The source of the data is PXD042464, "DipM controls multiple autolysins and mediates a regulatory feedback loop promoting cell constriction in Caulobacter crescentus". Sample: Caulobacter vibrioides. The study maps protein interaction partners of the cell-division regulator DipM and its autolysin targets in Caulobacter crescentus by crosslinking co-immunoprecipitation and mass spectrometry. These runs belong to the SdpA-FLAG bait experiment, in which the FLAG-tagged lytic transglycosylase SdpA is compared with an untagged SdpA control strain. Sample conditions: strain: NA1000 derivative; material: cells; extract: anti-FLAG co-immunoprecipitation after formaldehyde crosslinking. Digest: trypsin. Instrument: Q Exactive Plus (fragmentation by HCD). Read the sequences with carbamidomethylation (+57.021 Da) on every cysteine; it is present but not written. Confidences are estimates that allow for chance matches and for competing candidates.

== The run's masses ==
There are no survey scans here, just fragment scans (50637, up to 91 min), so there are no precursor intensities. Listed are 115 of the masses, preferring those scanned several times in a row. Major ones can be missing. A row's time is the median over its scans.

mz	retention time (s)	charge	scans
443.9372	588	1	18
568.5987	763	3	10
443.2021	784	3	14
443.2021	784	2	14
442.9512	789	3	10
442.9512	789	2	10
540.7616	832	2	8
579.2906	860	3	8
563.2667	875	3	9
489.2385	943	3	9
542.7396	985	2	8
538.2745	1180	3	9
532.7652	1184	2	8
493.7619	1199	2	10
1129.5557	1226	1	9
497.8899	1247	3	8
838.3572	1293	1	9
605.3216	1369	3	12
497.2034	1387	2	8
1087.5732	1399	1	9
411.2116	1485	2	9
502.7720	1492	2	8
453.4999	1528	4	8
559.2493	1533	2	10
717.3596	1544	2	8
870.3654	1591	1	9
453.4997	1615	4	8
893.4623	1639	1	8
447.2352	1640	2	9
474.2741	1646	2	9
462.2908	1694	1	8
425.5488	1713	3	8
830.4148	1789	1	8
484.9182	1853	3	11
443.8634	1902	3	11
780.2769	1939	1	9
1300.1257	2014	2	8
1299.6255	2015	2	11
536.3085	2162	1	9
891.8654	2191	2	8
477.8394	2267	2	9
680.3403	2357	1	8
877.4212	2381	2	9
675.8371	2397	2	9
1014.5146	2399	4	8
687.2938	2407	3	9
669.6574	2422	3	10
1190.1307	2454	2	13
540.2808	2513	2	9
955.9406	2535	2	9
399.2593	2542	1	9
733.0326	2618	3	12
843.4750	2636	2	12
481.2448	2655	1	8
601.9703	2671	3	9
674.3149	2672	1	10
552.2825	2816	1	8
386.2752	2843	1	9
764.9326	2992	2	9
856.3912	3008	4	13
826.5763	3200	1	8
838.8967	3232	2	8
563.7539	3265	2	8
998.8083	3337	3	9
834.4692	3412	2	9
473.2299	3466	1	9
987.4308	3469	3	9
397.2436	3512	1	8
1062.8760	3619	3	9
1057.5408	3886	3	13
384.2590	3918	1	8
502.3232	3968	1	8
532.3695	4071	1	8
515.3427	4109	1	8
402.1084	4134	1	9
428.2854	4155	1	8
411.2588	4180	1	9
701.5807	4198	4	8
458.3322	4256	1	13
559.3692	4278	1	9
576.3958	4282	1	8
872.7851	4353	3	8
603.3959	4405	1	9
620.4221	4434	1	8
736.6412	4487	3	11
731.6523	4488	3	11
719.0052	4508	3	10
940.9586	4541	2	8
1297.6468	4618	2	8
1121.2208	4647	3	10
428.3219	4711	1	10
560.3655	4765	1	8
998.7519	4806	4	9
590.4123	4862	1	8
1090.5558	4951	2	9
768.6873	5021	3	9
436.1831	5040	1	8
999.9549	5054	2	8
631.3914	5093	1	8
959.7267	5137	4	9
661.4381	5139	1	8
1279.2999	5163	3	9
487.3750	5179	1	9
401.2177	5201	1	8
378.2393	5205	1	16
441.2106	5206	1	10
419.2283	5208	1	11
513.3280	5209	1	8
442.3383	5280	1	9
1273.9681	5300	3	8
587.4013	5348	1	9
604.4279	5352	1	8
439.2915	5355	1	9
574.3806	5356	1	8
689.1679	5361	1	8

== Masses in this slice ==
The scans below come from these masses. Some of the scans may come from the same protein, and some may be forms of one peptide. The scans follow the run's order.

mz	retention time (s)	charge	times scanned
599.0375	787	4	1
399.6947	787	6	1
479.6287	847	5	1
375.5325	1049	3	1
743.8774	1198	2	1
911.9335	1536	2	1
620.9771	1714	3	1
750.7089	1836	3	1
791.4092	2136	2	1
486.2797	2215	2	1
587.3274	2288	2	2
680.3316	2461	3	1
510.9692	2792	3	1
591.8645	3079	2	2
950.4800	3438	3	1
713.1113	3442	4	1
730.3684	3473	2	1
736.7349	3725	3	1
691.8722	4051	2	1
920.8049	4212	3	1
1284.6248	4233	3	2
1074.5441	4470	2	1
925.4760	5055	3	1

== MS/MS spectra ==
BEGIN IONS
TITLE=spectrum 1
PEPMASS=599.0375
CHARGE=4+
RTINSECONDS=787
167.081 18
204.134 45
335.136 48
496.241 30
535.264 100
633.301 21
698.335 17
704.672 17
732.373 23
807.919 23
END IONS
Peak annotations: y2+ 204.134, y4+ 496.241, y5+ 633.301, y6+ 732.373
Candidate peptides:
1) EGPNGGMHPNKADEVKVHYEGK (confidence 60%)
Source protein: Peptidyl-prolyl cis-trans isomerase (CCNA_03751, A0A0H3CFU0), if the peptide is right

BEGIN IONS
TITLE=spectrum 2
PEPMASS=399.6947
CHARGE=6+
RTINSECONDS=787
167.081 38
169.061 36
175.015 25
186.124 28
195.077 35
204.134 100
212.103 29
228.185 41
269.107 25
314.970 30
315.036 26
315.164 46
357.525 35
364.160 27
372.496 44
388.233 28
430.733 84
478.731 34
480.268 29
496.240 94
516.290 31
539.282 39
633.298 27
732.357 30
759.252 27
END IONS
Peak annotations: b2-H2O+ 169.061, y2-H2O+ 186.124, y2+ 204.134, int PN 212.103, int MH 269.107, y3-H2O+ 315.164, y7++ 430.733, y8++ 480.268, y4+ 496.240, y5+ 633.298
Candidate peptides:
1) EGPNGGMHPNKADEVKVHYEGK (confidence 90%)
Source protein: Peptidyl-prolyl cis-trans isomerase (CCNA_03751, A0A0H3CFU0)

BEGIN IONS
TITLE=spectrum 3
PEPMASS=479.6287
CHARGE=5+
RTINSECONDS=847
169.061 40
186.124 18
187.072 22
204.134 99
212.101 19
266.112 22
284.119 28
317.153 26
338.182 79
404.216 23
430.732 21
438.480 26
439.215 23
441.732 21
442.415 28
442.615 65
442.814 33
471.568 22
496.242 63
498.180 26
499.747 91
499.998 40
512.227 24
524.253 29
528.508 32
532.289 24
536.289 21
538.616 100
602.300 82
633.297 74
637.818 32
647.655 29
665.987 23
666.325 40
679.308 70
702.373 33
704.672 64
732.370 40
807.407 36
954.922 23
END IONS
Compared with scan 2, the neutral mass is about 0.98 Da heavier. Shared peaks include scan 2's y2+, y4+, y5+ and y7++.
Peak annotations: b2-H2O+ 169.061, y2-H2O+ 186.124, b2+ 187.072, y2+ 204.134, int PN 212.101, b3-H2O+ 266.112, b3+ 284.119, y5++ 317.153, y7++ 430.732, y20^5 442.415, y20^5 M+1 442.615, y20^5 M+2 442.814, y4+ 496.242, b15+++ 512.227, y14+++ 538.616, y10++ 602.300, y5+ 633.297, y11++ 637.818, y18+++ 665.987, y18+++ M+1 666.325, y6+ 732.370, y14++ 807.407
Candidate peptides:
1) EGPN[Deamidated]GGMHPNKADEVKVHYEGK (confidence 85%)
Source protein: Peptidyl-prolyl cis-trans isomerase (CCNA_03751, A0A0H3CFU0)

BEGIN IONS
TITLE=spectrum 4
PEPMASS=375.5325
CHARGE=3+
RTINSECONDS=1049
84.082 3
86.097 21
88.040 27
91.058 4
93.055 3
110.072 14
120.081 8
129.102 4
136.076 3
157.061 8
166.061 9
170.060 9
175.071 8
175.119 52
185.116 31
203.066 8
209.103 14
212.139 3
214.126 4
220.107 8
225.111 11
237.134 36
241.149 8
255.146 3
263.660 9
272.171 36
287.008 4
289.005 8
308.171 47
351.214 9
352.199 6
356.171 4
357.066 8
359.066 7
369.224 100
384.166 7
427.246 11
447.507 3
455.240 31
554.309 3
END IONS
Peak annotations: imm(D) 88.040, imm(H) 110.072, imm(F) 120.081, int SD-CO 175.071, y1+ 175.119, y3++ 185.116, int SD 203.066, int HA 209.103, b2+ 237.134, y2-NH3+ 255.146, y2+ 272.171, b3+ 308.171, y3-H2O+ 351.214, y3-NH3+ 352.199, int HAF 356.171, y3+ 369.224, a4+ 427.246, b4+ 455.240, b5+ 554.309
Candidate peptides:
1) VHAFVSDPPR (confidence 99%)
Source protein: Pyocin large subunit family protein (CCNA_03826, A0A0H3CE66)

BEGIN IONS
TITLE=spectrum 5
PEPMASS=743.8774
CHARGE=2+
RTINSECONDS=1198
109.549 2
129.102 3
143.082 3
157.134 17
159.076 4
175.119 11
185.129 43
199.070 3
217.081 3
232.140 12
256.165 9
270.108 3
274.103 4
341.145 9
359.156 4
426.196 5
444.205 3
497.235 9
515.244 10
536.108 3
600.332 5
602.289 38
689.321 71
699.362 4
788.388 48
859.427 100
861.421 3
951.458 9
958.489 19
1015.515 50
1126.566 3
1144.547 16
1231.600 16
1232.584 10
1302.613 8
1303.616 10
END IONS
Peak annotations: int AA 143.082, a2+ 157.134, int AS 159.076, y1+ 175.119, b2+ 185.129, int SE-H2O 199.070, int SE 217.081, y2+ 232.140, b3+ 256.165, int SEG 274.103, int AASE 359.156, y6+ 602.289, y7+ 689.321, b8+ 699.362, y8+ 788.388, y9+ 859.427, y10+ 958.489, y11+ 1015.515, b13+ 1126.566, y12+ 1144.547, y13+ 1231.600, y14+ 1302.613, y14+ M+1 1303.616
Candidate peptides:
1) IAASEGVAVSPSGEGR (confidence 99%)
Source protein: Pyocin large subunit family protein (CCNA_03826, A0A0H3CE66)

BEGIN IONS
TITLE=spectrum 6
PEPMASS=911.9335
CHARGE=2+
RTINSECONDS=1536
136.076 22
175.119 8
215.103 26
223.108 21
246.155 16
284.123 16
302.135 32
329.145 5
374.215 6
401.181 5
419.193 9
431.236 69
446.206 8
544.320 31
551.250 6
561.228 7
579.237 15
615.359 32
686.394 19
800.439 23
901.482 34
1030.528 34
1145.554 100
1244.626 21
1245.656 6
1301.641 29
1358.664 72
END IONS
Peak annotations: imm(Y) 136.076, y1+ 175.119, b2+ 215.103, y2+ 246.155, b3-H2O+ 284.123, b3+ 302.135, int GGVD 329.145, y3+ 374.215, y4+ 431.236, y5+ 544.320, a6+ 551.250, b6-H2O+ 561.228, b6+ 579.237, y6+ 615.359, y7+ 686.394, y8+ 800.439, y9+ 901.482, y10+ 1030.528, y11+ 1145.554, y12+ 1244.626, y13+ 1301.641, y14+ 1358.664
Candidate peptides:
1) VDSYGGVDETNAAIGQAR (confidence 99%)
Source protein: Corrinoid adenosyltransferase (CCNA_00766, A0A0H3C685)

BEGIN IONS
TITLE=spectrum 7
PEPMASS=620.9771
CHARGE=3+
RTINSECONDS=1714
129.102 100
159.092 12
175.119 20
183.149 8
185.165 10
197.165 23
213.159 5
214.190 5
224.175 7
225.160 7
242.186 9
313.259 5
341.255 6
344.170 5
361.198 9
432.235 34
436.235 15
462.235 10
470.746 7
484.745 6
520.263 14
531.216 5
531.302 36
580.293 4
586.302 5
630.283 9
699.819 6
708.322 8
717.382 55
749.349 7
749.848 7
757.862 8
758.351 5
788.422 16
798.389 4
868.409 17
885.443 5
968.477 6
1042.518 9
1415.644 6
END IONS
Peak annotations: y1+ 175.119, y13-NH3++ 699.819, y13++ 708.322, y13+ 1415.644
Candidate peptides:
1) KVSESYAKSNM[Oxidation]SVAADR isolated at M+2 (confidence 35%)
2) KRSGEDVDWINISDAR (confidence 15%)
Another sequence also explains some of the peaks.
Source protein: ASC-1 homology domain protein (CCNA_00804, A0A0H3C5L6), if the peptide is right

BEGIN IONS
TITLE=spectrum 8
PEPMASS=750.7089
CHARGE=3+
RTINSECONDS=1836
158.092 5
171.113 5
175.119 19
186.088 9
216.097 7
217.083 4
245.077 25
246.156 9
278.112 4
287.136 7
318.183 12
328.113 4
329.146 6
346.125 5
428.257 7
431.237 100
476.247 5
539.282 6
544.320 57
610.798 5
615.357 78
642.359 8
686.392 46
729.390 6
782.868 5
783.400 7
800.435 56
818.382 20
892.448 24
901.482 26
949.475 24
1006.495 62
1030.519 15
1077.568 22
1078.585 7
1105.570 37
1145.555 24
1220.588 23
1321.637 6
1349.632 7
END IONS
Compared with scan 6, this peptide measures about 427.25 Da heavier. Shared peaks include scan 6's y4+, y5+, y6+, y7+, y8+, y9+, y10+ and y11+. Shifted by that mass: that scan's b2+ to 642.359 (b6+ here), b3+ to 729.390 (b7+ here), b6+ to 1006.495 (b10+ here).
Peak annotations: y1-NH3+ 158.092, int IG 171.113, y1+ 175.119, int NA 186.088, int TN 216.097, int DE-CO 217.083, int DE 245.077, y2+ 246.156, int YGG 278.112, int TNA 287.136, int DET-H2O 328.113, int GGVD 329.146, int DET 346.125, b4+ 428.257, y4+ 431.237, y5+ 544.320, b12++ 610.798, y6+ 615.357, b6+ 642.359, y7+ 686.392, b7+ 729.390, b15++ 782.868, y8-NH3+ 783.400, y8+ 800.435, b16++ 818.382, b8+ 892.448, y9+ 901.482, b9+ 949.475, b10+ 1006.495, y10+ 1030.519, a11+ 1077.568, b11+ 1105.570, y11+ 1145.555, b12+ 1220.588, a13+ 1321.637, b13+ 1349.632
Candidate peptides:
1) ASLRVDSYGGVDETNAAIGQAR (confidence 99%)
Source protein: Corrinoid adenosyltransferase (CCNA_00766, A0A0H3C685)

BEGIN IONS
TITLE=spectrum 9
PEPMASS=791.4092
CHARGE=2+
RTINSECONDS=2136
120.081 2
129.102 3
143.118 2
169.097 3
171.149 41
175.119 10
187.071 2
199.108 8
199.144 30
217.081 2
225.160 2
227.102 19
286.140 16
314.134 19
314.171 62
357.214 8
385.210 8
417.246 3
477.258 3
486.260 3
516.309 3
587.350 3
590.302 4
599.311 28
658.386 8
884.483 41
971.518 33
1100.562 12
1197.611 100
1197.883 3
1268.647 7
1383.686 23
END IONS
Peak annotations: int AP 169.097, a2+ 171.149, y1+ 175.119, int DA 187.071, int PE-CO 199.108, b2+ 199.144, int ES 217.081, int PE 227.102, int VDA 286.140, int PES 314.134, b3+ 314.171, a4+ 357.214, b4+ 385.210, y3+ 417.246, y9-H2O++ 477.258, y9++ 486.260, y4+ 516.309, y5+ 587.350, y11-H2O++ 590.302, y11++ 599.311, y6+ 658.386, y8+ 884.483, y9+ 971.518, y10+ 1100.562, y11+ 1197.611, y12+ 1268.647, y13+ 1383.686
Candidate peptides:
1) VVDAPESPEAAVLER (confidence 99%)
Source protein: NADPH-dependent 7-cyano-7-deazaguanine reductase (queF, B8H0X4)

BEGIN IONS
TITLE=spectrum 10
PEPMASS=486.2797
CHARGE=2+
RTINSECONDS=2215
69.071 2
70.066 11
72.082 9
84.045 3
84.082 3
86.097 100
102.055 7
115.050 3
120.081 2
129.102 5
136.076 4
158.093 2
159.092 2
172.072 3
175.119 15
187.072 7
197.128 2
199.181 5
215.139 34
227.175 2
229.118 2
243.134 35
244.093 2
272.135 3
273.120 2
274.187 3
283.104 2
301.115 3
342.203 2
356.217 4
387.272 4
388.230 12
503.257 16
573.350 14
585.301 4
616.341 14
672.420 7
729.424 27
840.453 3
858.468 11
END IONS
Peak annotations: imm(V) 72.082, imm(E-H2O) 84.045, imm(L/I) 86.097, imm(E) 102.055, y1-NH3+ 158.093, y1+ 175.119, int LL-CO 199.181, a2+ 215.139, int LL 227.175, int LD 229.118, b2+ 243.134, y2-NH3+ 272.135, int LLD 342.203, b3+ 356.217, y3+ 388.230, y4+ 503.257, y5+ 616.341, y6+ 729.424, y7-H2O+ 840.453, y7+ 858.468
Candidate peptides:
1) IELLDVNR (confidence 99%)
Source protein: Peptidyl-prolyl cis-trans isomerase (CCNA_03751, A0A0H3CFU0)
Apparently also in the isolation window: GGGEVWLVR/2 at m/z 486.77, with b2+ 115.050, b3+ 172.072, y2+ 274.187, b4+ 301.115, y3+ 387.272, y4+ 573.350, y5+ 672.420

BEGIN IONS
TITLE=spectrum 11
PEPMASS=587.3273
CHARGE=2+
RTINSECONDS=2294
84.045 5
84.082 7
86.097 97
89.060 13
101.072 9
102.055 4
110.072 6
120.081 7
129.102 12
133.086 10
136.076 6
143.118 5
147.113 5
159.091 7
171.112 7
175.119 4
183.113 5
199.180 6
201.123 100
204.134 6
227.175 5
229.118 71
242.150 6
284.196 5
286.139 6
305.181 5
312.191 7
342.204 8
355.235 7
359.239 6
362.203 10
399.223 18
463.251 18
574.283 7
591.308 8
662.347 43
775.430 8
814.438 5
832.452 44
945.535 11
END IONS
Peak annotations: imm(Q-NH3) 84.045, imm(K-NH3) 84.082, imm(L/I) 86.097, imm(Q) 101.072, y1-H2O+ 129.102, int LG-CO 143.118, y1+ 147.113, int LG 171.112, int LL-CO 199.180, a2+ 201.123, y2+ 204.134, int LL 227.175, b2+ 229.118, int GIA 242.150, int LLG 284.196, y3+ 305.181, b3+ 342.204, int LGIA 355.235, y4+ 362.203, b4+ 399.223, y5+ 463.251, y6-NH3+ 574.283, y6+ 591.308, y7+ 662.347, y8+ 775.430, y9-H2O+ 814.438, y9+ 832.452, y10+ 945.535
Candidate peptides:
1) DLLGIAQTGTGK (confidence 99%)
Source protein: DEAD-box ATP-dependent RNA helicase RhpA (CCNA_00878, A0A0H3C5T6)

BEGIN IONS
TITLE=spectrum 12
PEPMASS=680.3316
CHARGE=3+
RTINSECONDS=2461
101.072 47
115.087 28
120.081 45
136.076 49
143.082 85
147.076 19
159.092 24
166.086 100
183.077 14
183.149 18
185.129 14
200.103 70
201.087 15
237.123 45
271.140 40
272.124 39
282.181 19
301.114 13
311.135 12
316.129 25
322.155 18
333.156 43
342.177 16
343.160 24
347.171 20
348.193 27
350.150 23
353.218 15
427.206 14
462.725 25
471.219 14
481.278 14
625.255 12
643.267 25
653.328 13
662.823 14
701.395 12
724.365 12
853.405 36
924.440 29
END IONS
Peak annotations: nothing assigned
Candidate peptides: no peptide assigned

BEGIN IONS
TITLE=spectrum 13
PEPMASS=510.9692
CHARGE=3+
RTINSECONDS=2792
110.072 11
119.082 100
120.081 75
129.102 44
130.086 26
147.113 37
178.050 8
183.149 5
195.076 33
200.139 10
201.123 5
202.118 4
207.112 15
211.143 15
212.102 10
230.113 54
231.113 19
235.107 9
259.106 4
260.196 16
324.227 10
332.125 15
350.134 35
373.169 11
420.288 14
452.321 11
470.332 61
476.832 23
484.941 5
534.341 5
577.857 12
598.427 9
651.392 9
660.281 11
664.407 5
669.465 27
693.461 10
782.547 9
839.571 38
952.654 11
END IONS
Peak annotations: imm(F) 120.081, y1-H2O+ 129.102, y1-NH3+ 130.086, y1+ 147.113, int PL-CO 183.149, int AK 200.139, a2+ 202.118, int FS-CO 207.112, int PL 211.143, b2-H2O+ 212.102, b2+ 230.113, int FS 235.107, y2+ 260.196, int PLL 324.227, int FSD-H2O 332.125, int FSD 350.134, int SDLG 373.169, y8++ 420.288, y4-H2O+ 452.321, y4+ 470.332, y9++ 476.832, y10++ 534.341, y11++ 577.857, y5+ 598.427, y12++ 651.392, y6+ 669.465, y7+ 782.547, y8+ 839.571, y9+ 952.654
Candidate peptides:
1) TQFSDLGLAKPLLK (confidence 99%)
Source protein: DEAD-box ATP-dependent RNA helicase RhpA (CCNA_00878, A0A0H3C5T6)

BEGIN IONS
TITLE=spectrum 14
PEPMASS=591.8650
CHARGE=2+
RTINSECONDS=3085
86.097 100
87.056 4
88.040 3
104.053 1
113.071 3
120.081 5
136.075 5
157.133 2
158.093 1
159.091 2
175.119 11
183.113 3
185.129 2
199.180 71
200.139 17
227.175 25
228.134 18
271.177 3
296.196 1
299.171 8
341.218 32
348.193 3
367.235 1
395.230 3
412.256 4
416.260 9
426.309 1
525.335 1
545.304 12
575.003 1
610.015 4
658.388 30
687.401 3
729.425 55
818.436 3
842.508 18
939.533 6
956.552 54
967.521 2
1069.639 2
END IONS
Peak annotations: imm(L/I) 86.097, imm(N) 87.056, int LA-CO 157.133, y1-NH3+ 158.093, y1+ 175.119, int LA 185.129, a2+ 199.180, int IN-CO 200.139, b2+ 227.175, int IN 228.134, y2-NH3+ 271.177, int NLA 299.171, b3+ 341.218, int INLA 412.256, y3+ 416.260, b5+ 525.335, y4+ 545.304, y5+ 658.388, y6+ 729.425, y7+ 842.508, y8-NH3+ 939.533, y8+ 956.552, y9+ 1069.639
Candidate peptides:
1) LINLALEQLR (confidence 99%)
Source protein: Ribosome-binding ATPase YchF (ychF, A0A0H3C709)

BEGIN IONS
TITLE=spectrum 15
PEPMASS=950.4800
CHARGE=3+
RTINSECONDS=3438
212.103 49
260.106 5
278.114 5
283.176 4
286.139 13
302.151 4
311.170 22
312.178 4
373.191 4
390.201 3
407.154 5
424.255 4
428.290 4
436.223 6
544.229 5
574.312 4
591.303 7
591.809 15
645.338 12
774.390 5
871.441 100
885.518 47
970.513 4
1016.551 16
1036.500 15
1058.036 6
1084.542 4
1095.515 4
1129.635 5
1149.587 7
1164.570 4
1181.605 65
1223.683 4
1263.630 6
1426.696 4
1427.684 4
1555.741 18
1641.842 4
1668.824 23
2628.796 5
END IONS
Peak annotations: int PN 212.103, int NY 278.114, b3+ 286.139, int PNV 311.170, y2+ 312.178, int NYE 407.154, int LPNV 424.255, y7++ 436.223, y4+ 574.312, y10++ 591.303, y5+ 645.338, y6+ 774.390, y7+ 871.441, y8+ 970.513, b10+ 1036.500, y9+ 1084.542, b11+ 1149.587, y10-NH3+ 1164.570, y10+ 1181.605, b12+ 1263.630, b13+ 1426.696, b14+ 1555.741, b15+ 1668.824
Candidate peptides:
1) GIDVNDVSHVINYELPNVPEAYVHR (confidence 99%)
Source protein: DEAD-box ATP-dependent RNA helicase RhpA (CCNA_00878, A0A0H3C5T6)

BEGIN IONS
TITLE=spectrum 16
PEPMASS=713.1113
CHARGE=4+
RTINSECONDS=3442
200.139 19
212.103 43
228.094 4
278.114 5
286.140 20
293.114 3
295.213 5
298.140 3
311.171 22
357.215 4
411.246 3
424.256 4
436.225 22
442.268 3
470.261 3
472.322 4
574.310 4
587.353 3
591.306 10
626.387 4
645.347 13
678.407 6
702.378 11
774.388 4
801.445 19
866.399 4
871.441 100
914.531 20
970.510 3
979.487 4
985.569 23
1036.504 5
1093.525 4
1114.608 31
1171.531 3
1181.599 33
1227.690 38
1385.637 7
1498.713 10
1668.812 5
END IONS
Same neutral mass as scan 15, at another charge and at about the same time. The peaks in common include that scan's y4+, y5+, y6+, y7+, y7++, y8+, y10+ and y10++.
Peak annotations: int PN 212.103, int NY 278.114, b3+ 286.140, int YE 293.114, int PEA 298.140, int PNV 311.171, y3+ 411.246, int LPNV 424.256, y7++ 436.225, y4+ 574.310, y10++ 591.306, y5+ 645.347, y6+ 774.388, y7+ 871.441, y8+ 970.510, b10+ 1036.504, y10+ 1181.599, b15+ 1668.812
Candidate peptides:
1) GIDVNDVSHVINYELPNVPEAYVHR (confidence 90%)
Source protein: DEAD-box ATP-dependent RNA helicase RhpA (CCNA_00878, A0A0H3C5T6)
Apparently also in the isolation window: AKLEALVDDLIAR/2 at m/z 713.92, with b2+ 200.139, b4+ 442.268, y4+ 472.322, y5+ 587.353, b6+ 626.387, y6+ 702.378, y7+ 801.445, y8+ 914.531, y9+ 985.569, y10+ 1114.608, y11+ 1227.690

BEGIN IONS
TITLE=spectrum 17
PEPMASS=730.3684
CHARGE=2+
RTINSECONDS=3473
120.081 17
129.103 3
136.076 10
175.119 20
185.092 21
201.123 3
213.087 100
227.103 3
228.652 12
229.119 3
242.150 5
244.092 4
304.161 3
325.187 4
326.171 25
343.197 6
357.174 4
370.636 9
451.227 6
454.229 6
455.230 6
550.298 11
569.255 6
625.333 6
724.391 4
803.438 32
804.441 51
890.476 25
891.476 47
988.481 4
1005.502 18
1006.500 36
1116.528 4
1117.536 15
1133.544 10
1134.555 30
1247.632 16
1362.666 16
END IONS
Peak annotations: imm(F) 120.081, y1-H2O+ 129.103, a2+ 185.092, b2+ 213.087, b3+ 326.171, y9-NH3+ 1117.536, y9+ 1134.555, y10+ 1247.632
Candidate peptides:
1) [Gln->pyro-Glu]-QTIPSFDRRNDK (confidence 25%)
Source protein: DEAD-box ATP-dependent RNA helicase RhpA (CCNA_00878, A0A0H3C5T6), if the peptide is right

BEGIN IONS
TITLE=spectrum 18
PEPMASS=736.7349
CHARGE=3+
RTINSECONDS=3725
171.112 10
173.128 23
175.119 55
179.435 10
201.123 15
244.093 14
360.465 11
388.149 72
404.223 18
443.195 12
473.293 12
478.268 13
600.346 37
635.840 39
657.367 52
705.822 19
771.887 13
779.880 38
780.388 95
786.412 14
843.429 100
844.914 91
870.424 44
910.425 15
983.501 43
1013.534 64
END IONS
Peak annotations: int GL 171.112, int LS-CO 173.128, y1+ 175.119, int LS 201.123, int EN 244.093, y3+ 404.223, y5+ 600.346, y6+ 657.367, y7+ 786.412, y8+ 843.429, b8+ 870.424, b9+ 983.501, y10+ 1013.534
Candidate peptides:
1) PLSISENEILVGLGEGPVTQR (confidence 90%)
Source protein: HerA helicase-related ATPase (CCNA_00088, A0A0H3C2P9)

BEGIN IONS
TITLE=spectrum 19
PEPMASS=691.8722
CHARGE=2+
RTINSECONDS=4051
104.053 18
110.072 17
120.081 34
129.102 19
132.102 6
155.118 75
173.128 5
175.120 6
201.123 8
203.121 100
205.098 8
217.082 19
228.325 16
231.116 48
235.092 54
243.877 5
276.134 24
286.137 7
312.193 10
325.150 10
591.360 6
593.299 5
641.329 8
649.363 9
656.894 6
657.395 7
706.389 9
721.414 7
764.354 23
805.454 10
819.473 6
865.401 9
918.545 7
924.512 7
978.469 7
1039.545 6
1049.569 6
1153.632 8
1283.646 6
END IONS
Peak annotations: imm(M) 104.053, imm(H) 110.072, int VT-CO 173.128, int VT 201.123, a2+ 203.121, y2-H2O+ 217.082, b2+ 231.116, y2+ 235.092, int LDG 286.137, y6+ 641.329, y9+ 924.512, y10+ 1039.545, b10+ 1049.569, y12+ 1283.646
Candidate peptides:
1) VMLDGLLHGLVTD (confidence 99%)
Source protein: TetR-family transcriptional regulator (CCNA_01248, A0A0H3C8Z6)

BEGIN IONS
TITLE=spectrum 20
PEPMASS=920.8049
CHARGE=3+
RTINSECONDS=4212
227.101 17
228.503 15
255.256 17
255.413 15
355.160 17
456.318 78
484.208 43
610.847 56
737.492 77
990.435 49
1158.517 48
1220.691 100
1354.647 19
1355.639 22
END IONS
Peak annotations: int PE 227.101, int PEGA 355.160, y4+ 456.318, y12++ 610.847, y7+ 737.492, b10+ 990.435, b12+ 1158.517, y12+ 1220.691, b14+ 1354.647
Candidate peptides:
1) APSYWGGAEAPAPVWPEGAEPLAPLVK (confidence 60%)
Source protein: Chromosome partition protein Smc (smc, B8GZ28), if the peptide is right

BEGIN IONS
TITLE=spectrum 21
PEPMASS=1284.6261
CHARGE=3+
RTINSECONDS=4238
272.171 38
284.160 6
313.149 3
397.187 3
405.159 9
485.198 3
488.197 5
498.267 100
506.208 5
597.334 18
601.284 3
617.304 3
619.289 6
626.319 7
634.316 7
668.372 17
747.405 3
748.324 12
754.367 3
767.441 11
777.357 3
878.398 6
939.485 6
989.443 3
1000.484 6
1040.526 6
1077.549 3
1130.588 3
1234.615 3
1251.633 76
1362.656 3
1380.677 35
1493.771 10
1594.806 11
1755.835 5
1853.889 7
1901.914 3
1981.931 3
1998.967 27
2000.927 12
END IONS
Peak annotations: y2+ 272.171, b3-H2O+ 284.160, int PNT 313.149, int PFC 405.159, int PNTGD 485.198, y4+ 498.267, int PFCT 506.208, y5+ 597.334, int PFCTI 619.289, y12++ 626.319, b6+ 634.316, y6+ 668.372, b7+ 747.405, y7+ 767.441, y9+ 939.485, y10+ 1040.526, b10+ 1077.549, b11-H2O+ 1130.588, y12-NH3+ 1234.615, y12+ 1251.633, y13-H2O+ 1362.656, y13+ 1380.677, y14+ 1493.771, y15+ 1594.806, b18+ 1853.889, y17+ 1901.914, y18-NH3+ 1981.931, y18+ 1998.967
Candidate peptides:
1) STLFNALTQTASAQAANYPFCTIEPNTGDVAVPEPR (confidence 90%)
Source protein: Ribosome-binding ATPase YchF (ychF, A0A0H3C709)

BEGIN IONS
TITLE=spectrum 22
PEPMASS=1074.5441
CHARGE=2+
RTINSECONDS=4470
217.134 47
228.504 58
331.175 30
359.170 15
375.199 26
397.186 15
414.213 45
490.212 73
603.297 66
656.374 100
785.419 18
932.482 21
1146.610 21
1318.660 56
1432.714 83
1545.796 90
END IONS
Peak annotations: a4+ 331.175, b4+ 359.170, y3+ 375.199, b5+ 490.212, b6+ 603.297, y6+ 656.374, y7+ 785.419, y8+ 932.482, y10+ 1146.610, y12+ 1318.660, y13+ 1432.714, y14+ 1545.796
Candidate peptides:
1) GGPFMILNGDTLFEPAIAER (confidence 99%)
Source protein: Nucleotidyltransferase family protein (CCNA_01210, A0A0H3C7D9)

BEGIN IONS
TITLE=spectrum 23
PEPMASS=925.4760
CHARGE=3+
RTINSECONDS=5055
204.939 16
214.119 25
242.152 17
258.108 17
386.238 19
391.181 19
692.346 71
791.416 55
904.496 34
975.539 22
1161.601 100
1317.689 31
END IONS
Peak annotations: b2+ 214.119, int IQ 242.152, int GEA 258.108, y3+ 391.181, y6+ 692.346, y7+ 791.416, y8+ 904.496, y9+ 975.539, y11+ 1161.601, y13+ 1317.689
Candidate peptides:
1) VNPGFDTAETIQALGVGEALVSTLDEK (confidence 90%)
Source protein: HerA helicase-related ATPase (CCNA_00088, A0A0H3C2P9)

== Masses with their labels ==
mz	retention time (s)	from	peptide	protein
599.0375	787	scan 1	EGPNGGMHPNKADEVKVHYEGK (uncertain)	Peptidyl-prolyl cis-trans isomerase (A0A0H3CFU0), if the peptide is right
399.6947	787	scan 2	EGPNGGMHPNKADEVKVHYEGK	Peptidyl-prolyl cis-trans isomerase (A0A0H3CFU0)
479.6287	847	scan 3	EGPN[Deamidated]GGMHPNKADEVKVHYEGK	Peptidyl-prolyl cis-trans isomerase (A0A0H3CFU0)
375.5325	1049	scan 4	VHAFVSDPPR	Pyocin large subunit family protein (A0A0H3CE66)
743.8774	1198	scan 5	IAASEGVAVSPSGEGR	Pyocin large subunit family protein (A0A0H3CE66)
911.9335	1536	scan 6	VDSYGGVDETNAAIGQAR	Corrinoid adenosyltransferase (A0A0H3C685)
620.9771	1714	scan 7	KVSESYAKSNM[Oxidation]SVAADR isolated at M+2 (only a guess)	ASC-1 homology domain protein (A0A0H3C5L6), if the peptide is right
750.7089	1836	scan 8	ASLRVDSYGGVDETNAAIGQAR	Corrinoid adenosyltransferase (A0A0H3C685)
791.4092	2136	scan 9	VVDAPESPEAAVLER	queF
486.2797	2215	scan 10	IELLDVNR	Peptidyl-prolyl cis-trans isomerase (A0A0H3CFU0)
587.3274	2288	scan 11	DLLGIAQTGTGK	DEAD-box ATP-dependent RNA helicase RhpA (A0A0H3C5T6)
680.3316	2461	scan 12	not assigned	-
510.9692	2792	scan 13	TQFSDLGLAKPLLK	DEAD-box ATP-dependent RNA helicase RhpA (A0A0H3C5T6)
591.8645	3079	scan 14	LINLALEQLR	ychF
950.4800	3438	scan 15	GIDVNDVSHVINYELPNVPEAYVHR	DEAD-box ATP-dependent RNA helicase RhpA (A0A0H3C5T6)
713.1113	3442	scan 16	GIDVNDVSHVINYELPNVPEAYVHR	DEAD-box ATP-dependent RNA helicase RhpA (A0A0H3C5T6)
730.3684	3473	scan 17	[Gln->pyro-Glu]-QTIPSFDRRNDK (only a guess)	DEAD-box ATP-dependent RNA helicase RhpA (A0A0H3C5T6), if the peptide is right
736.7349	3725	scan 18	PLSISENEILVGLGEGPVTQR	HerA helicase-related ATPase (A0A0H3C2P9)
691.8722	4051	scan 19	VMLDGLLHGLVTD	TetR-family transcriptional regulator (A0A0H3C8Z6)
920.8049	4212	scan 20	APSYWGGAEAPAPVWPEGAEPLAPLVK (uncertain)	smc, if the peptide is right
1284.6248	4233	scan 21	STLFNALTQTASAQAANYPFCTIEPNTGDVAVPEPR	ychF
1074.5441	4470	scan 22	GGPFMILNGDTLFEPAIAER	Nucleotidyltransferase family protein (A0A0H3C7D9)
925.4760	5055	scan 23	VNPGFDTAETIQALGVGEALVSTLDEK	HerA helicase-related ATPase (A0A0H3C2P9)

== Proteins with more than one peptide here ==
- Scans 2, 3 and 10: 2 peptides of Peptidyl-prolyl cis-trans isomerase (CCNA_03751, A0A0H3CFU0). These scans cover residues 65-86 and 155-162 of its 170 residues. Scan 1 may belong here too.
- Scans 4 and 5: 2 peptides of Pyocin large subunit family protein (CCNA_03826, A0A0H3CE66). These scans cover residues 39-54 and 107-116 of its 184 residues.
- Scans 6 and 8: 2 peptides of Corrinoid adenosyltransferase (CCNA_00766, A0A0H3C685). These scans cover residues 28-49 of its 192 residues.
- Scans 11, 13, 15 and 16: 3 peptides of DEAD-box ATP-dependent RNA helicase RhpA (CCNA_00878, A0A0H3C5T6). These scans cover residues 2-15, 41-52 and 308-332 of its 476 residues. Scan 17 may belong here too.
- Scans 14 and 21: 2 peptides of Ribosome-binding ATPase YchF (ychF, A0A0H3C709). These scans cover residues 16-51 and 166-175 of its 366 residues.
- Scans 18 and 23: 2 peptides of HerA helicase-related ATPase (CCNA_00088, A0A0H3C2P9). These scans cover residues 2-22 and 346-372 of its 514 residues.